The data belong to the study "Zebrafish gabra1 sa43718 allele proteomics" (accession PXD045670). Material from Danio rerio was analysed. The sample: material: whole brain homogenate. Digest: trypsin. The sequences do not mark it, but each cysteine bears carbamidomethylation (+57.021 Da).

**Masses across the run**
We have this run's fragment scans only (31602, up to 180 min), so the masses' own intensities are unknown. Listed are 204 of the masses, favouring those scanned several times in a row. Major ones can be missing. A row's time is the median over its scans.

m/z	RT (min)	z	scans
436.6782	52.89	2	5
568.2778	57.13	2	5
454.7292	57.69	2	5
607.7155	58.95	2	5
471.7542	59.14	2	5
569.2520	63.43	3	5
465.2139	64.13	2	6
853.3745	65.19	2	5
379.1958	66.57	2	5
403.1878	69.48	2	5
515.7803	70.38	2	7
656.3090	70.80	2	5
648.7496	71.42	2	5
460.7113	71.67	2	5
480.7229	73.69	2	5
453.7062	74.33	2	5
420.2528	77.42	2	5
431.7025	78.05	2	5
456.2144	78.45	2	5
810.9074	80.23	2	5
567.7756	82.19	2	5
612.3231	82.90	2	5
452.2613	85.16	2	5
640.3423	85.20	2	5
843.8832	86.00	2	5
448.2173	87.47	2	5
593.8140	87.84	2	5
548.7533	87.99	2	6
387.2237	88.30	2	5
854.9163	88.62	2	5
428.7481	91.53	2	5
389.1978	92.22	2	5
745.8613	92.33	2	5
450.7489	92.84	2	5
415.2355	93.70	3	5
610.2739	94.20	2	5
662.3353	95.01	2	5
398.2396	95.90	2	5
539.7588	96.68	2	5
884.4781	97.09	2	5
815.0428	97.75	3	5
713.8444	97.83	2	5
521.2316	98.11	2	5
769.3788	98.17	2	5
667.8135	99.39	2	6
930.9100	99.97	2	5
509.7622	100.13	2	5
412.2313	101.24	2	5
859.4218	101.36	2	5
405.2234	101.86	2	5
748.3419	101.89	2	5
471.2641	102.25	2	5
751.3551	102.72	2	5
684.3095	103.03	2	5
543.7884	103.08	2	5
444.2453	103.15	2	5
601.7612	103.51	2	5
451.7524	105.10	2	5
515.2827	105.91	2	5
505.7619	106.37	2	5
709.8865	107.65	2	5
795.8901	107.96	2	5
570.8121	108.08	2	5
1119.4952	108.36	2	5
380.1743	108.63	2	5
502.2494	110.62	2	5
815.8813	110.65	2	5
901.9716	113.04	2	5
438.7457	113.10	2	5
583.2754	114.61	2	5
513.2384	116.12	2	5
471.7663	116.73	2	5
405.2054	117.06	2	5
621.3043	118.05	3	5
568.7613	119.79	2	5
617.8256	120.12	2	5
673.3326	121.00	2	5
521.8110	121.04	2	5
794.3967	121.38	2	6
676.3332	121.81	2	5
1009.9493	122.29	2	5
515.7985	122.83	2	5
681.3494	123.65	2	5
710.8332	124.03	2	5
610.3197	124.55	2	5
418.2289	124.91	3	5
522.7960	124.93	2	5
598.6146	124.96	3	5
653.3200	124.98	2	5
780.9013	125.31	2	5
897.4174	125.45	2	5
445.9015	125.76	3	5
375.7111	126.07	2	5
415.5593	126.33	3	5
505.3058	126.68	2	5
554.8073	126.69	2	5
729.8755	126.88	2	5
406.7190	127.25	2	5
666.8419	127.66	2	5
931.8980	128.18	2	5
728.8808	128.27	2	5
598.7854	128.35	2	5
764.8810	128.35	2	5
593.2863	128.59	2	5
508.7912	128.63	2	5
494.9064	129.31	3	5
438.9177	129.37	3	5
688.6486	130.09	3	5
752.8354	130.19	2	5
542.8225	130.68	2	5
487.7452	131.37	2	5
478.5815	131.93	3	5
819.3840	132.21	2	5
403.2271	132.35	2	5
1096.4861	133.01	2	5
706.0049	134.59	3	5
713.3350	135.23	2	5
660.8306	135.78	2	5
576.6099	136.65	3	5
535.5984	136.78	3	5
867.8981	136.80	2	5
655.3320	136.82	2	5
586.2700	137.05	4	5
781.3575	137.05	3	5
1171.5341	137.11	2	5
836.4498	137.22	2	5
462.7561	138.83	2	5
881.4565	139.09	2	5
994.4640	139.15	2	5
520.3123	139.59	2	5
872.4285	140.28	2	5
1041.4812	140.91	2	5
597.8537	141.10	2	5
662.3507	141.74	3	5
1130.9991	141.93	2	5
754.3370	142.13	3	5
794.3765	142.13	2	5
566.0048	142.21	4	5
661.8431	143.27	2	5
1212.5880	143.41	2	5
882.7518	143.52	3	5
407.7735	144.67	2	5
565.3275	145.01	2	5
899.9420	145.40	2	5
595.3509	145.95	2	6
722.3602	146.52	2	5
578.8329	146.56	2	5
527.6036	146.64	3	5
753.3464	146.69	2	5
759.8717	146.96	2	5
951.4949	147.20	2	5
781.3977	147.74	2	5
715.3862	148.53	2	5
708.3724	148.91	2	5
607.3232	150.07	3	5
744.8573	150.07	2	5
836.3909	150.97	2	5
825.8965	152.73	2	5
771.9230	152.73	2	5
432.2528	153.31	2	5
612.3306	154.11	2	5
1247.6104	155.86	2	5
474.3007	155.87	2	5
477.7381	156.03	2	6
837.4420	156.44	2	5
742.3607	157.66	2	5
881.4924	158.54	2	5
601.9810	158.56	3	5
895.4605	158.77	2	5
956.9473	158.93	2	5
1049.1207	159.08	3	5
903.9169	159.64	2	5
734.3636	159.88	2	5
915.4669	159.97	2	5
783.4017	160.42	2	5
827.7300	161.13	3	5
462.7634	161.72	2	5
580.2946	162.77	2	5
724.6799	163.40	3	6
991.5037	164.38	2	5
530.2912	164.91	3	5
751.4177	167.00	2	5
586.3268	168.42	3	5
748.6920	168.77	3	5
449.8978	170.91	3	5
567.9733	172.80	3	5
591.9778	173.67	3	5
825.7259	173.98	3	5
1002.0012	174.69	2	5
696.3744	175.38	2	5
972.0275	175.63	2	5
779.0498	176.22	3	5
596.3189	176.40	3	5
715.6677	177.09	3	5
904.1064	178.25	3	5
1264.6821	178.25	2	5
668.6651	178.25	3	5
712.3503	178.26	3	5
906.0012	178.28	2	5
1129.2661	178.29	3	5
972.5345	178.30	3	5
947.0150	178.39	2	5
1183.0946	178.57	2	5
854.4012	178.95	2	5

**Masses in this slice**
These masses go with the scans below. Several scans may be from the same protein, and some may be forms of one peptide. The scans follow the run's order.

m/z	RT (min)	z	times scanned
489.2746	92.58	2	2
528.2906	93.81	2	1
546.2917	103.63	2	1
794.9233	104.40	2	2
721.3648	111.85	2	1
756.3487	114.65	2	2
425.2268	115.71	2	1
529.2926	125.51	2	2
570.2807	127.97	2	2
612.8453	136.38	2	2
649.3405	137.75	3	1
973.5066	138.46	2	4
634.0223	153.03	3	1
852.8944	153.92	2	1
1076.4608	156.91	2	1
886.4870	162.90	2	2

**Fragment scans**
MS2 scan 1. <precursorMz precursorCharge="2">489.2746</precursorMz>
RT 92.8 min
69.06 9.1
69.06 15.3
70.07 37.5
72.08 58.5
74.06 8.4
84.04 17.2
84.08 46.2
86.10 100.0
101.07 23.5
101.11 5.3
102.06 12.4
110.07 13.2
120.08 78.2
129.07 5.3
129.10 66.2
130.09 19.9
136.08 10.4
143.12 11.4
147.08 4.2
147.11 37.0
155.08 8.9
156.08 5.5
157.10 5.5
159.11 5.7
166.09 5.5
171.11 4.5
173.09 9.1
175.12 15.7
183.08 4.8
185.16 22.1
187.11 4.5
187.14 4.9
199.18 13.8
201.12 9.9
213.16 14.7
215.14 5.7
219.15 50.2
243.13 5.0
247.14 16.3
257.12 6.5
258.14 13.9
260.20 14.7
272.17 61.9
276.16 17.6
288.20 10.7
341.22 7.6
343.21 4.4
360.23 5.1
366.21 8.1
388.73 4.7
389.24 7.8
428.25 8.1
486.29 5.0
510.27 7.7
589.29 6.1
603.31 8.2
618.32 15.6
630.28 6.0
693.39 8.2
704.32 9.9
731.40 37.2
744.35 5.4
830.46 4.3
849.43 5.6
Leading candidate: FVLEEGRK (very high)
From: Fructose-1,6-bisphosphatase 1 (fbp1b, Q7T337)
Assignments: {"72.08": "immonium V", "84.04": "immonium E-H2O", "84.08": "immonium K-NH3", "86.10": "immonium L/I", "101.11": "immonium K", "102.06": "immonium E", "120.08": "immonium F", "129.10": "y1-H2O+", "130.09": "y1-NH3+", "147.11": "y1+", "185.16": "internal VL-CO", "213.16": "internal VL", "215.14": "internal LE-CO", "219.15": "a2+", "243.13": "internal LE", "247.14": "b2+", "343.21": "y3-NH3+", "360.23": "b3+", "366.21": "y6++", "618.32": "b5+", "731.40": "y6+", "830.46": "y7+"}

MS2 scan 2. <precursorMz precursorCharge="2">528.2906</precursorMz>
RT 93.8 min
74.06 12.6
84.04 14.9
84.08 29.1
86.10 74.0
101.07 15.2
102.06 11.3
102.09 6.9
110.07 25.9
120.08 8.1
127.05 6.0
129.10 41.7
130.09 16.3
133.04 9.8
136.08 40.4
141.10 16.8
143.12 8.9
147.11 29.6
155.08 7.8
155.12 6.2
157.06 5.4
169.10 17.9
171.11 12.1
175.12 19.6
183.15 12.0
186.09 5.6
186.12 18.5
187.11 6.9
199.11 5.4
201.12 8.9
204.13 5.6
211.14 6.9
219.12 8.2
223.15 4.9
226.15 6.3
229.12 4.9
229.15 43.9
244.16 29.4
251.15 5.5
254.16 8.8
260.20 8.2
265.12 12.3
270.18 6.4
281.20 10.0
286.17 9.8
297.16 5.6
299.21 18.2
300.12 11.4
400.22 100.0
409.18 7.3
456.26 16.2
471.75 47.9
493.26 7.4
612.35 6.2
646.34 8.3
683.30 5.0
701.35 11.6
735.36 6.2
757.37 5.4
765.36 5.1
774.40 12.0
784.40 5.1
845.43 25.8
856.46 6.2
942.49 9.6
Leading candidate: IPAQEEQLK (very high)
From: Structural maintenance of chromosomes protein (smc4, E7FGC2)
Assignments: {"84.04": "immonium E-H2O", "84.08": "immonium K-NH3", "86.10": "immonium L/I", "101.07": "immonium Q", "102.06": "immonium E", "129.10": "y1-H2O+", "130.09": "y1-NH3+", "147.11": "y1+", "183.15": "a2+", "211.14": "b2+", "260.20": "y2+", "297.16": "internal PAQ", "471.75": "y8++", "646.34": "y5+", "683.30": "internal PAQEEQ", "757.37": "y6-NH3+", "774.40": "y6+", "845.43": "y7+", "942.49": "y8+"}

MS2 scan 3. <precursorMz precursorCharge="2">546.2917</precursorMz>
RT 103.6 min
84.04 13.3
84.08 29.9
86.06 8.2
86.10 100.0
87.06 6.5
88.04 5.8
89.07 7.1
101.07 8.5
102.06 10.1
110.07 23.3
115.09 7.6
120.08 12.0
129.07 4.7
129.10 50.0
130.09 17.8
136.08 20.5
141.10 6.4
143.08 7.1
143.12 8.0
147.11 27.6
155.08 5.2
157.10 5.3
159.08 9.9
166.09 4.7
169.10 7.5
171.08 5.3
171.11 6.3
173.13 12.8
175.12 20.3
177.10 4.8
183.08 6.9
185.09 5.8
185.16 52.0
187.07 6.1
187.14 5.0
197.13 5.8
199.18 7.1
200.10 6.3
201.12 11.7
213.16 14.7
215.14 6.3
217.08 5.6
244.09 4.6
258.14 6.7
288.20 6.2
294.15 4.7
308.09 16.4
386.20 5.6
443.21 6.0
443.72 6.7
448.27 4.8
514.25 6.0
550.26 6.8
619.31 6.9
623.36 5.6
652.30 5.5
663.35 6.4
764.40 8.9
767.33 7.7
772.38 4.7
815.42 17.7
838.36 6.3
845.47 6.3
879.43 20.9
Leading candidate: VLDTLM(ox)QQK (very high)
From: Structural maintenance of chromosomes protein (smc4, E7FGC2)
Assignments: {"84.04": "immonium Q-NH3", "84.08": "immonium K-NH3", "86.10": "immonium L/I", "88.04": "immonium D", "101.07": "immonium Q", "129.10": "y1-H2O+", "130.09": "y1-NH3+", "147.11": "y1+", "185.16": "a2+", "213.16": "b2+", "258.14": "y2-NH3+", "386.20": "y3-NH3+", "550.26": "y4+", "663.35": "y5+", "815.42": "y7-CH4SO+", "879.43": "y7+"}

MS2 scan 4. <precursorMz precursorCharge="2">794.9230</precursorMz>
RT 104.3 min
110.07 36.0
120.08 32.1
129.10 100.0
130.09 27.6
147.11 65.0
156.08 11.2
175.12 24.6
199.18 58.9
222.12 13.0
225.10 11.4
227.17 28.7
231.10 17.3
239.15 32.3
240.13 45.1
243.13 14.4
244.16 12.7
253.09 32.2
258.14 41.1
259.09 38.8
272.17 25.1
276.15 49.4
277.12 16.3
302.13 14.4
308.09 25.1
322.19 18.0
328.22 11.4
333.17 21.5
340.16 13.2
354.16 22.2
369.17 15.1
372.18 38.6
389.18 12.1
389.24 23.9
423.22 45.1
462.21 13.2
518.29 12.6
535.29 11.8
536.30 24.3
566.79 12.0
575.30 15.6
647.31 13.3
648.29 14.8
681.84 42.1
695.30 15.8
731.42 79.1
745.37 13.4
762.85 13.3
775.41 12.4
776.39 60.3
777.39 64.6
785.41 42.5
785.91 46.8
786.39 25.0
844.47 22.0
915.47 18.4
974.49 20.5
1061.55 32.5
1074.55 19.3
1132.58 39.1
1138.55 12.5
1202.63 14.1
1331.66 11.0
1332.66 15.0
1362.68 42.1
Leading candidate: IITEASAQKEELEK (very high)
From: Structural maintenance of chromosomes protein (smc4, E7FGC2)
Assignments: {"129.10": "y1-H2O+", "130.09": "y1-NH3+", "147.11": "y1+", "199.18": "a2+", "227.17": "b2+", "258.14": "y2-H2O+", "276.15": "y2+", "302.13": "internal TEA", "328.22": "b3+", "354.16": "internal EEL-H2O", "372.18": "internal EEL", "389.24": "y3+", "518.29": "y4+", "566.79": "y10++", "647.31": "y5+", "681.84": "y12++", "775.41": "y6+", "785.91": "precursor-H2O++", "1061.55": "y9+", "1132.58": "y10+", "1362.68": "y12+"}

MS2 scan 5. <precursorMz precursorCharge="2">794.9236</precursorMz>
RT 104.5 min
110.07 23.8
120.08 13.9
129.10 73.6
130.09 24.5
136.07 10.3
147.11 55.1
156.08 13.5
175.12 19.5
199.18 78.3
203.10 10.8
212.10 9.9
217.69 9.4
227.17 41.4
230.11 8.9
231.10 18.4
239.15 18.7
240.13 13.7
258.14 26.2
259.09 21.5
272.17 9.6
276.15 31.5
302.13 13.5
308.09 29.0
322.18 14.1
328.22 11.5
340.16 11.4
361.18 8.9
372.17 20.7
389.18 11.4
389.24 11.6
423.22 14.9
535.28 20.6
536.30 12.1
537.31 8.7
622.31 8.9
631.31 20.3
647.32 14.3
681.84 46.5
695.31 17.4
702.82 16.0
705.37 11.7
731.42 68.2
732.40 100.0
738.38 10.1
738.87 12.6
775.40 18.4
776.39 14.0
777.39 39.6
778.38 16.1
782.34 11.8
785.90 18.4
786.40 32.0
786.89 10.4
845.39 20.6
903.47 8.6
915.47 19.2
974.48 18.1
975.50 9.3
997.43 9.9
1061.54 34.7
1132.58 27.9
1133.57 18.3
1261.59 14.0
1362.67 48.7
Same precursor as scan 4 and at about the same time. Recurring here: scan 4's y2+, y3+, y5+, y6+, y9+, y10+, y12+ and y12++.
Leading candidate: IITEASAQKEELEK (very high)
From: Structural maintenance of chromosomes protein (smc4, E7FGC2)
Assignments: {"129.10": "y1-H2O+", "130.09": "y1-NH3+", "147.11": "y1+", "199.18": "a2+", "212.10": "internal ASA-H2O", "227.17": "b2+", "230.11": "internal ASA", "258.14": "y2-H2O+", "276.15": "y2+", "302.13": "internal TEA", "328.22": "b3+", "372.17": "internal EEL", "389.24": "y3+", "622.31": "y11-H2O++", "631.31": "y11++", "647.32": "y5+", "681.84": "y12++", "738.38": "y13++", "775.40": "y6+", "786.40": "precursor-NH3++", "903.47": "y7+", "1061.54": "y9+", "1132.58": "y10+", "1362.67": "y12+"}

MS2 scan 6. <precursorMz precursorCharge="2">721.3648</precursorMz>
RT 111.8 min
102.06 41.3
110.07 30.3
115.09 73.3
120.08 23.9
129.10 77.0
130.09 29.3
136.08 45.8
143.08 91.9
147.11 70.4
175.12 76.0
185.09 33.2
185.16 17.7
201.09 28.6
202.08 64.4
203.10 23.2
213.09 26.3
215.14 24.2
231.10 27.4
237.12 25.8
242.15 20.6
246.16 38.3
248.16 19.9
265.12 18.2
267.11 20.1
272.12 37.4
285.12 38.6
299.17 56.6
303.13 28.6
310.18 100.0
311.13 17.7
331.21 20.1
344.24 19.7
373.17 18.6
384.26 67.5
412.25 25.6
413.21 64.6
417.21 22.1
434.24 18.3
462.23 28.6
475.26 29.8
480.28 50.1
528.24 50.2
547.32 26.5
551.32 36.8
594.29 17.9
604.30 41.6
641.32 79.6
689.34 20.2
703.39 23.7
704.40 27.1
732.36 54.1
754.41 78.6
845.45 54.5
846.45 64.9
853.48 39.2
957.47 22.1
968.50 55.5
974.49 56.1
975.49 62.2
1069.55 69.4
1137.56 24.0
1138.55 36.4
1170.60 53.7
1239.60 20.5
Leading candidate: AAETTDVILDHEK (very high)
From: Arginine--tRNA ligase, cytoplasmic (rars1, Q7ZVF4)
Assignments: {"102.06": "immonium E", "110.07": "immonium H", "115.09": "a2+", "129.10": "y1-H2O+", "130.09": "y1-NH3+", "143.08": "b2+", "147.11": "y1+", "272.12": "b3+", "373.17": "b4+", "413.21": "y3+", "528.24": "y4+", "641.32": "y5+", "754.41": "y6+", "853.48": "y7+", "968.50": "y8+", "1069.55": "y9+", "1170.60": "y10+"}

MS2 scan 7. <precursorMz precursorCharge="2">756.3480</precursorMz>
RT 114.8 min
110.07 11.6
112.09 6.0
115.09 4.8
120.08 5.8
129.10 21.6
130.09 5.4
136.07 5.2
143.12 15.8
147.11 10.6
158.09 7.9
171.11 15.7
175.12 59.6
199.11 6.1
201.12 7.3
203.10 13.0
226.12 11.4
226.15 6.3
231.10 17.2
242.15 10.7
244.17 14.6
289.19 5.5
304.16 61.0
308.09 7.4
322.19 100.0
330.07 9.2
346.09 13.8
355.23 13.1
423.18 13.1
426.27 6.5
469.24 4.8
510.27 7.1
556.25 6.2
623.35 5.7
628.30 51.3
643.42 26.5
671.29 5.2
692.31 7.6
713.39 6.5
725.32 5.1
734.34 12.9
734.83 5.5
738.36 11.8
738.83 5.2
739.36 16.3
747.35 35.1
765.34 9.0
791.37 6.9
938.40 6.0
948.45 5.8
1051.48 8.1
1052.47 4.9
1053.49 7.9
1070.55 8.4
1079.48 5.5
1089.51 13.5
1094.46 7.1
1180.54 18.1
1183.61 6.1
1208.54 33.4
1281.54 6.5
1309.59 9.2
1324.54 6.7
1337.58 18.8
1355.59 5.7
Leading candidate: TETELM(ox)VEDTAEK (high)
From: polynucleotide adenylyltransferase (papola, A0A8M2B770)
Assignments: {"129.10": "y1-H2O+", "130.09": "y1-NH3+", "147.11": "y1+", "203.10": "a2+", "231.10": "b2+", "556.25": "b5-H2O+", "692.31": "y6+", "791.37": "y7+", "938.40": "y8+", "1051.48": "y9+", "1180.54": "y10+"}

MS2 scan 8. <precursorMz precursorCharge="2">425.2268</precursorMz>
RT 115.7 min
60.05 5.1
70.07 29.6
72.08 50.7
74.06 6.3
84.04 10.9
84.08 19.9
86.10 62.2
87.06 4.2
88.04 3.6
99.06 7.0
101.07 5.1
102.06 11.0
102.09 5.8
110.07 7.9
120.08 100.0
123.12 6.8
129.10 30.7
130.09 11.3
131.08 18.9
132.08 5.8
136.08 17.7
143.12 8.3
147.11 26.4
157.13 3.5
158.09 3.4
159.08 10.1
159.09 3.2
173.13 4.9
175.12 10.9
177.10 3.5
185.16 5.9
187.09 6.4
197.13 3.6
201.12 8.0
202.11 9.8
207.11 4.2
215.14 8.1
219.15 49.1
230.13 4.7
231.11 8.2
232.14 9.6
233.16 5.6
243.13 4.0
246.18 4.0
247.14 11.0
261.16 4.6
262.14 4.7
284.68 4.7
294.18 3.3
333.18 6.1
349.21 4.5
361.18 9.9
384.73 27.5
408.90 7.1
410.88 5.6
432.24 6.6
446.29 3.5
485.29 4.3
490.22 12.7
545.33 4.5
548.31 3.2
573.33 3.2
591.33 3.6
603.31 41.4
Leading candidate: FVLEEGR (very high)
From: Fructose-1,6-bisphosphatase 1 (fbp1b, Q7T337)
Assignments: {"72.08": "immonium V", "84.04": "immonium E-H2O", "86.10": "immonium L/I", "102.06": "immonium E", "120.08": "immonium F", "158.09": "y1-NH3+", "175.12": "y1+", "215.14": "internal LE-CO", "219.15": "a2+", "232.14": "y2+", "243.13": "internal LE", "247.14": "b2+", "361.18": "y3+", "490.22": "y4+", "603.31": "y5+"}

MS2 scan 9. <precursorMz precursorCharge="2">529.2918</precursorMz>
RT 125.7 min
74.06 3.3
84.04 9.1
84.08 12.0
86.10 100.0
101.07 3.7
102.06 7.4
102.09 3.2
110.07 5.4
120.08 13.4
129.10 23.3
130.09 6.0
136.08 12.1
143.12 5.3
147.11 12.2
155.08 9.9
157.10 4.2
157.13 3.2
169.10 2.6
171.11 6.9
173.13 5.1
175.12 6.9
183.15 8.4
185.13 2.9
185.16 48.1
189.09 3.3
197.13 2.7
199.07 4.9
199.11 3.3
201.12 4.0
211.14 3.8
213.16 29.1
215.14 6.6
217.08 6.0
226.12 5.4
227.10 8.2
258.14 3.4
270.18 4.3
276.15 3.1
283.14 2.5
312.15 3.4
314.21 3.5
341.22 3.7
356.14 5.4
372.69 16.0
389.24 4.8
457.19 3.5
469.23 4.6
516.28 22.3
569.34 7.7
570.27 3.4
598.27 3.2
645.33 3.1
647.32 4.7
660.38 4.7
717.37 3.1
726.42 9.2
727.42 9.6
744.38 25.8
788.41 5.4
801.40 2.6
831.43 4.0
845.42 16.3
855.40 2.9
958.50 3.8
Leading candidate: VLTPEELEK (very high)
From: Arginine--tRNA ligase, cytoplasmic (rars1, Q7ZVF4)
Assignments: {"74.06": "immonium T", "84.04": "immonium E-H2O", "84.08": "immonium K-NH3", "86.10": "immonium L/I", "102.06": "immonium E", "129.10": "y1-H2O+", "130.09": "y1-NH3+", "147.11": "y1+", "171.11": "internal TP-CO", "185.16": "a2+", "197.13": "internal LT-H2O", "199.11": "internal TP", "213.16": "b2+", "215.14": "internal LT", "227.10": "internal PE", "258.14": "y2-H2O+", "276.15": "y2+", "314.21": "b3+", "356.14": "internal PEE", "372.69": "y6++", "389.24": "y3+", "457.19": "internal TPEE", "469.23": "internal PEEL", "598.27": "internal PEELE", "647.32": "y5+", "744.38": "y6+", "845.42": "y7+", "958.50": "y8+"}

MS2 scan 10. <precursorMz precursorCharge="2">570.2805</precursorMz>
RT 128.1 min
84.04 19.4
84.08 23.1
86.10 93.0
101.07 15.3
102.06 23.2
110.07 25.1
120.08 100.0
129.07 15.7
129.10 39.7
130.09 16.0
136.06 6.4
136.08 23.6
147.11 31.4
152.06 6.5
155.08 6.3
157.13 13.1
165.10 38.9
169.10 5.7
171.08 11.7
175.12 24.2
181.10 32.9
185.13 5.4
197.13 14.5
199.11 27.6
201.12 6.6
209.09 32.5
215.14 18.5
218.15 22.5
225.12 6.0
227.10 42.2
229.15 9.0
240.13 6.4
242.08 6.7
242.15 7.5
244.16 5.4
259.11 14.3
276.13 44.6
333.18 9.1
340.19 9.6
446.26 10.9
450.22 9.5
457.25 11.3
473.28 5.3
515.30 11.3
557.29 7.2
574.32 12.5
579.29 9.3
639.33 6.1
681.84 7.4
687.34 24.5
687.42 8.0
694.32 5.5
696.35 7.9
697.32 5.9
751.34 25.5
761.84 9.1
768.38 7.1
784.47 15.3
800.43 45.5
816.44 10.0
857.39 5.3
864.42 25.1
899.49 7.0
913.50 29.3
Leading candidate: FQIGDTVM(ox)GR (very high)
From: Delta(14)-sterol reductase LBR (lbr, A0A8M9PP65)
Assignments: {"84.04": "immonium Q-NH3", "86.10": "immonium L/I", "101.07": "immonium Q", "120.08": "immonium F", "175.12": "y1+", "259.11": "b2-NH3+", "276.13": "b2+", "515.30": "y5-CH4SO+", "579.29": "y5+", "687.34": "y7-CH4SO+", "694.32": "y6+", "751.34": "y7+", "800.43": "y8-CH4SO+", "864.42": "y8+"}
Likely interfering peptide: EPPEIQLDAK (2+, m/z 570.30): y1+ 147.11, y2+ 218.15, b2+ 227.10, y3+ 333.18, y4+ 446.26, y5+ 574.32, y7+ 816.44, y8+ 913.50

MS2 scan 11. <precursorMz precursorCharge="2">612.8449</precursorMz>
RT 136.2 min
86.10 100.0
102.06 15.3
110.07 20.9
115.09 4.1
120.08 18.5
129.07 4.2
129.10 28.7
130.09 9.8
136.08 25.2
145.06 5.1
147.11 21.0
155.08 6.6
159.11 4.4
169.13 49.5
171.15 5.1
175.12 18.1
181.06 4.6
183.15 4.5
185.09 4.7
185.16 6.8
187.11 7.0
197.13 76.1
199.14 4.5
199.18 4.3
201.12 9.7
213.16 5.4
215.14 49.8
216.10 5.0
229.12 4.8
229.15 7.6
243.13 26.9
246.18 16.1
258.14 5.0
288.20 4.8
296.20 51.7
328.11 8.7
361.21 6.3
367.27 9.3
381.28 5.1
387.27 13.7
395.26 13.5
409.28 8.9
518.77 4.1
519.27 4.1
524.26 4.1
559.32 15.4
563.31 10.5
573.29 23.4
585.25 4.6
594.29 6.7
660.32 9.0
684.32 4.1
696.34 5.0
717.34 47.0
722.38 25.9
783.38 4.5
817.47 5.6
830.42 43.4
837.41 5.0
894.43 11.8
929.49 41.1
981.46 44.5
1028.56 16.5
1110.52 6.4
Leading candidate: VPVVLGSPDDVK (very high)
From: Fructose-1,6-bisphosphatase 1 (fbp1b, Q7T337)
Assignments: {"86.10": "immonium L/I", "129.10": "y1-H2O+", "130.09": "y1-NH3+", "145.06": "internal GS", "147.11": "y1+", "169.13": "a2+", "171.15": "internal VV-CO", "185.09": "internal SP", "185.16": "internal VL-CO", "197.13": "b2+", "199.14": "internal VV", "213.16": "internal VL", "229.15": "y2-NH3+", "246.18": "y2+", "258.14": "internal LGS", "296.20": "b3+", "328.11": "internal PDD", "361.21": "y3+", "367.27": "a4+", "395.26": "b4+", "409.28": "internal PVVL", "563.31": "y11++", "573.29": "y5+", "660.32": "y6+", "717.34": "y7+", "830.42": "y8+", "929.49": "y9+", "1028.56": "y10+"}

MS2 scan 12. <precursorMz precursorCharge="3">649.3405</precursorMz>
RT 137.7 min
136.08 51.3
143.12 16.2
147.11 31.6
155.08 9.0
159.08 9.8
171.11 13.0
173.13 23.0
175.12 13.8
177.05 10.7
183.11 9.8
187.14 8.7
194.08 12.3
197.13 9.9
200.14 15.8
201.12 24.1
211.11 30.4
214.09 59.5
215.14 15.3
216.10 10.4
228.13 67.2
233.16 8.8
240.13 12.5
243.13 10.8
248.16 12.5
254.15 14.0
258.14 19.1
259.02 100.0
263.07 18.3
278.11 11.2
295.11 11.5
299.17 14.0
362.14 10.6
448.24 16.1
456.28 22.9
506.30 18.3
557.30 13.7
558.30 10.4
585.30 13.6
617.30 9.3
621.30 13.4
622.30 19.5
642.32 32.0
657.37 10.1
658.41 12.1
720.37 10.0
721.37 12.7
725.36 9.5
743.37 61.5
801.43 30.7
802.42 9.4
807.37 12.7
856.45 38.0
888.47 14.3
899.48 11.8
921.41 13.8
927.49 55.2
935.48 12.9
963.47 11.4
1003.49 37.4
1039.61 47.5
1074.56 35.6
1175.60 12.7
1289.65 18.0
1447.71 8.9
Leading candidate: VQASLSANTFAITGHAETK (very high)
From: Transcription factor BTF3 homolog 4 (btf3l4, Q6PC91)
Assignments: {"147.11": "y1+", "200.14": "a2+", "211.11": "b2-NH3+", "228.13": "b2+", "248.16": "y2+", "299.17": "b3+", "448.24": "y4+", "585.30": "y5+", "642.32": "y6+", "725.36": "y7-H2O+", "743.37": "y7+", "856.45": "y8+", "927.49": "y9+", "1074.56": "y10+", "1175.60": "y11+", "1289.65": "y12+", "1447.71": "y14+"}

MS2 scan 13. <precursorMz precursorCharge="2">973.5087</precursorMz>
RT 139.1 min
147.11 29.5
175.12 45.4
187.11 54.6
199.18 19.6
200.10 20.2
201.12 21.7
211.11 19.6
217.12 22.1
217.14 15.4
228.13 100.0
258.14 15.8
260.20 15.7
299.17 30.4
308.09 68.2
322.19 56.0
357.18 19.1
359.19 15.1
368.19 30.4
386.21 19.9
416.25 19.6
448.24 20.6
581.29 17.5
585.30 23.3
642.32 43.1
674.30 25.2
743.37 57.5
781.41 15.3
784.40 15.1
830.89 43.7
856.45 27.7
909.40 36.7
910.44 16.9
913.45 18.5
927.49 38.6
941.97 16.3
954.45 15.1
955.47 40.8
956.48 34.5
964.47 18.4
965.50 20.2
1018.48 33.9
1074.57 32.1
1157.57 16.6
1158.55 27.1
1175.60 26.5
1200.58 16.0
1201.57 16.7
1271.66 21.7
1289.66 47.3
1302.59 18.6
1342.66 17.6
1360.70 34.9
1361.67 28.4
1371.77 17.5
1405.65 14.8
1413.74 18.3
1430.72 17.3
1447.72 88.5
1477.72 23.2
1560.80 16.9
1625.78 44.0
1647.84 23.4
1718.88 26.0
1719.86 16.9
Same neutral mass as scan 12, at another charge. Recurring here: that scan's y6+, y7+, y8+, y9+, y10+, y11+, y12+ and y14+.
Leading candidate: VQASLSANTFAITGHAETK (high)
From: Transcription factor BTF3 homolog 4 (btf3l4, Q6PC91)
Assignments: {"147.11": "y1+", "200.10": "internal QA", "201.12": "internal SL", "211.11": "b2-NH3+", "228.13": "b2+", "299.17": "b3+", "359.19": "y3-H2O+", "368.19": "b4-H2O+", "386.21": "b4+", "448.24": "y4+", "585.30": "y5+", "642.32": "y6+", "743.37": "y7+", "856.45": "y8+", "927.49": "y9+", "1074.57": "y10+", "1175.60": "y11+", "1271.66": "y12-H2O+", "1289.66": "y12+", "1360.70": "y13+", "1447.72": "y14+", "1560.80": "y15+", "1647.84": "y16+", "1718.88": "y17+"}

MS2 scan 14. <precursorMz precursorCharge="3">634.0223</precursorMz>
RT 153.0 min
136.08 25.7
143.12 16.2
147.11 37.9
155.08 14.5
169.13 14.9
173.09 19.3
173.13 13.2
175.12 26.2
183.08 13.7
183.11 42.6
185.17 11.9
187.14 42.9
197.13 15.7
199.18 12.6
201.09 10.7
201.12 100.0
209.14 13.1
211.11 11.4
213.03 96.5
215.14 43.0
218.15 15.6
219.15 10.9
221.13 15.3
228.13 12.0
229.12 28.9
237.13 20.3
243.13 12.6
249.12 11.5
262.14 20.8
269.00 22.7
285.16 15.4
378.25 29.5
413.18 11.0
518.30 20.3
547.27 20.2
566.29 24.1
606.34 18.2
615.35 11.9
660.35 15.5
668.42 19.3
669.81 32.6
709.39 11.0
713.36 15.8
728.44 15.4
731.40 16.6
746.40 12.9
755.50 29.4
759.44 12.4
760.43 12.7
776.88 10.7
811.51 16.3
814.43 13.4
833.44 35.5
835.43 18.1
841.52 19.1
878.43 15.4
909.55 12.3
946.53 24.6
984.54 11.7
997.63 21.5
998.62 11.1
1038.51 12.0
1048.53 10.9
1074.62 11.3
Leading candidate: KLVVNNIAGIEEVNM(ox)IK (high)
From: Transcription factor BTF3 homolog 4 (btf3l4, Q6PC91)
Assignments: {"147.11": "y1+", "668.42": "b6+", "814.43": "y7-CH4SO+", "878.43": "y7+", "909.55": "b9+", "984.54": "y9-CH4SO+", "1048.53": "y9+"}
Likely interfering peptide: EVDLDDHKLSLDELTR (3+, m/z 633.32): y1+ 175.12, b2+ 229.12, y4+ 518.30, y6+ 746.40, y7+ 833.44, y9+ 1074.62

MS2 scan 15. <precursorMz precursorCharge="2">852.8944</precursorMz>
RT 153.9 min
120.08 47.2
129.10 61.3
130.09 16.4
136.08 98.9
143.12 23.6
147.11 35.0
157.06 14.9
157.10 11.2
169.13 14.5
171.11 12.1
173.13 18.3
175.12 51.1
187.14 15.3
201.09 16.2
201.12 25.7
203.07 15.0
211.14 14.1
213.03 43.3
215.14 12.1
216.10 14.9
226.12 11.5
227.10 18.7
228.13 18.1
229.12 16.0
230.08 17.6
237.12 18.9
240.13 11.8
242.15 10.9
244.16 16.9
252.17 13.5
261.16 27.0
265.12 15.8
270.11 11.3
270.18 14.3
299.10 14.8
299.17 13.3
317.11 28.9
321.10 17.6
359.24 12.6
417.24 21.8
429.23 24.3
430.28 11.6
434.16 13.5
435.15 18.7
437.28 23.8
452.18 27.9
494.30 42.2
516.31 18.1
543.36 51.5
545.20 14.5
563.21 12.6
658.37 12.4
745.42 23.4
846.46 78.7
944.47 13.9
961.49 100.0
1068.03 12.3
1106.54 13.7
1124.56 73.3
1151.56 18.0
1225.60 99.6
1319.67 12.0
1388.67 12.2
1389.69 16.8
Leading candidate: SDGGYTYDTSDLAAIR (high)
From: Arginine--tRNA ligase, cytoplasmic (rars1, Q7ZVF4)
Assignments: {"136.08": "immonium Y", "175.12": "y1+", "201.12": "internal DL-CO", "203.07": "b2+", "229.12": "internal DL", "230.08": "internal DGG", "237.12": "internal YT-CO", "265.12": "internal YT", "299.10": "b4-H2O+", "317.11": "b4+", "359.24": "y3+", "430.28": "y4+", "543.36": "y5+", "563.21": "b6-H2O+", "745.42": "y7+", "846.46": "y8+", "944.47": "y9-NH3+", "961.49": "y9+", "1106.54": "y10-H2O+", "1124.56": "y10+", "1225.60": "y11+", "1388.67": "y12+"}

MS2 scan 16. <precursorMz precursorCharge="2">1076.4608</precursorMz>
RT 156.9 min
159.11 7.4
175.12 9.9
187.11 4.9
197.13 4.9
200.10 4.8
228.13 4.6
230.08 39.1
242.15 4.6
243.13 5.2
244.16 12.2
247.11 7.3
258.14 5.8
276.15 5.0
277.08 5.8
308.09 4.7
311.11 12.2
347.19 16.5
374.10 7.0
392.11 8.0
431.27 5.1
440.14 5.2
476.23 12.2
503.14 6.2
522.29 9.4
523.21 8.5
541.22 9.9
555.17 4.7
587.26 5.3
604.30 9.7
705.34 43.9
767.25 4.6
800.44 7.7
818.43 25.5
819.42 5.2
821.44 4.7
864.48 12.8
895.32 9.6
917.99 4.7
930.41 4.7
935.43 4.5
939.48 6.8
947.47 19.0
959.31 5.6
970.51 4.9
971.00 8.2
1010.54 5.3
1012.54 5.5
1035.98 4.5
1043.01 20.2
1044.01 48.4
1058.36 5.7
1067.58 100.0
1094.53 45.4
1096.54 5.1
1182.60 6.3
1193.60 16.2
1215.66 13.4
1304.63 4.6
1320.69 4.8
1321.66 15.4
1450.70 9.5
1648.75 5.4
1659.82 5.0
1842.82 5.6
Leading candidate: YM(ox)EDM(ox)EQVFEITQEAEK (very high)
From: Protein kinase C and casein kinase substrate in neurons protein 3 isoform X1 (pacsin3, A0AC58FY42)
Assignments: {"247.11": "b2-CH4SO+", "258.14": "y2-H2O+", "276.15": "y2+", "311.11": "b2+", "347.19": "y3+", "374.10": "internal M(ox)ED-H2O", "392.11": "internal M(ox)ED", "476.23": "y4+", "555.17": "b4+", "587.26": "y5-NH3+", "604.30": "y5+", "705.34": "y6+", "767.25": "b6-CH4SO+", "818.43": "y7+", "947.47": "y8+", "959.31": "b7+", "1094.53": "y9+", "1193.60": "y10+", "1304.63": "y11-NH3+", "1321.66": "y11+", "1450.70": "y12+"}

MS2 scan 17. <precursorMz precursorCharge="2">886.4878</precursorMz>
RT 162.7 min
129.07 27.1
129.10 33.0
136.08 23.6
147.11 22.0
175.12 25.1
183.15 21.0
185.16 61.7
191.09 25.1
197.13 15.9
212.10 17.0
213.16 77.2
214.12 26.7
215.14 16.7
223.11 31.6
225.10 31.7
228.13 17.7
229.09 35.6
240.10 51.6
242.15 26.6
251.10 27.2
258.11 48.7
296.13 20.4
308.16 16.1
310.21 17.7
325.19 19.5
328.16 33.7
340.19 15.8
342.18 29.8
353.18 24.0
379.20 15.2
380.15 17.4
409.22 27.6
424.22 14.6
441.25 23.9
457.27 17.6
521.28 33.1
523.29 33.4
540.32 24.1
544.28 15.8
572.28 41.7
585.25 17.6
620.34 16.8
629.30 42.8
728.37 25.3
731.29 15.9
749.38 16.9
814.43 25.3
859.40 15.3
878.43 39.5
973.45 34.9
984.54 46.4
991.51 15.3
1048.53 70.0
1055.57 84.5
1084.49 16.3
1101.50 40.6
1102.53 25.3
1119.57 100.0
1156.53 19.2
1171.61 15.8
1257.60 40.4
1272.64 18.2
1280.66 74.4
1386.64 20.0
Compared with scan 14, the neutral mass is about 128.08 Da lighter. The peaks in common include that scan's y1+, y7+ and y9+.
Leading candidate: LVVNNIAGIEEVNM(ox)IK (very high)
From: Transcription factor BTF3 homolog 4 (btf3l4, Q6PC91)
Assignments: {"129.10": "y1-H2O+", "147.11": "y1+", "185.16": "a2+", "213.16": "b2+", "242.15": "internal IAG", "328.16": "internal VNN", "342.18": "internal NNI", "441.25": "internal VNNI", "457.27": "y4-CH4SO+", "521.28": "y4+", "523.29": "b5-NH3+", "540.32": "b5+", "620.34": "y5+", "749.38": "y6+", "814.43": "y7-CH4SO+", "878.43": "y7+", "984.54": "y9-CH4SO+", "991.51": "y8+", "1048.53": "y9+", "1055.57": "y10-CH4SO+", "1119.57": "y10+"}
Likely interfering peptide: HSAIYPTQEELEGVQNMVSHTER (3+, m/z 885.76): y1+ 175.12, b2+ 225.10, b3+ 296.13, b4+ 409.22, b5+ 572.28, y5+ 629.30, y6+ 728.37, y8+ 973.45, y9+ 1101.50, b10+ 1156.53, y11+ 1257.60, y12+ 1386.64

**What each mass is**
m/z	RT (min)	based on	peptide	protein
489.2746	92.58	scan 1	FVLEEGRK	fbp1b
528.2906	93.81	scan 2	IPAQEEQLK	smc4
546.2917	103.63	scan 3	VLDTLM(ox)QQK	smc4
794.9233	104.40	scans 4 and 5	IITEASAQKEELEK	smc4
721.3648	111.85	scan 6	AAETTDVILDHEK	rars1
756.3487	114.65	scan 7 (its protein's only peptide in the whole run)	TETELM(ox)VEDTAEK	papola (rests on one peptide)
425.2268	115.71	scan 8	FVLEEGR	fbp1b
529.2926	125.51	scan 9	VLTPEELEK	rars1
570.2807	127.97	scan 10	FQIGDTVM(ox)GR	lbr
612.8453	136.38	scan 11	VPVVLGSPDDVK	fbp1b
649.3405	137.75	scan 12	VQASLSANTFAITGHAETK	btf3l4
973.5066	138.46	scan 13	VQASLSANTFAITGHAETK	btf3l4
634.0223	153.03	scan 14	KLVVNNIAGIEEVNM(ox)IK	btf3l4
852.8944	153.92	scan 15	SDGGYTYDTSDLAAIR	rars1
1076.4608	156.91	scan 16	YM(ox)EDM(ox)EQVFEITQEAEK	pacsin3
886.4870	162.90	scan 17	LVVNNIAGIEEVNM(ox)IK	btf3l4

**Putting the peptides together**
- Scans 1, 8 and 11: 3 peptides of Fructose-1,6-bisphosphatase 1 (fbp1b, Q7T337). These scans cover residues 17-24 and 315-326 of its 337 residues.
- Scans 2, 3, 4 and 5: 3 peptides of Structural maintenance of chromosomes protein (smc4, E7FGC2). These scans cover residues 437-450, 547-555 and 598-606 of its 1289 residues.
- Scans 6, 9 and 15: 3 peptides of Arginine--tRNA ligase, cytoplasmic (rars1, Q7ZVF4). These scans cover residues 379-394, 486-494 and 559-571 of its 661 residues.
- Scans 12, 13, 14 and 17: 3 peptides of Transcription factor BTF3 homolog 4 (btf3l4, Q6PC91). These scans cover residues 45-61 and 74-92 of its 158 residues.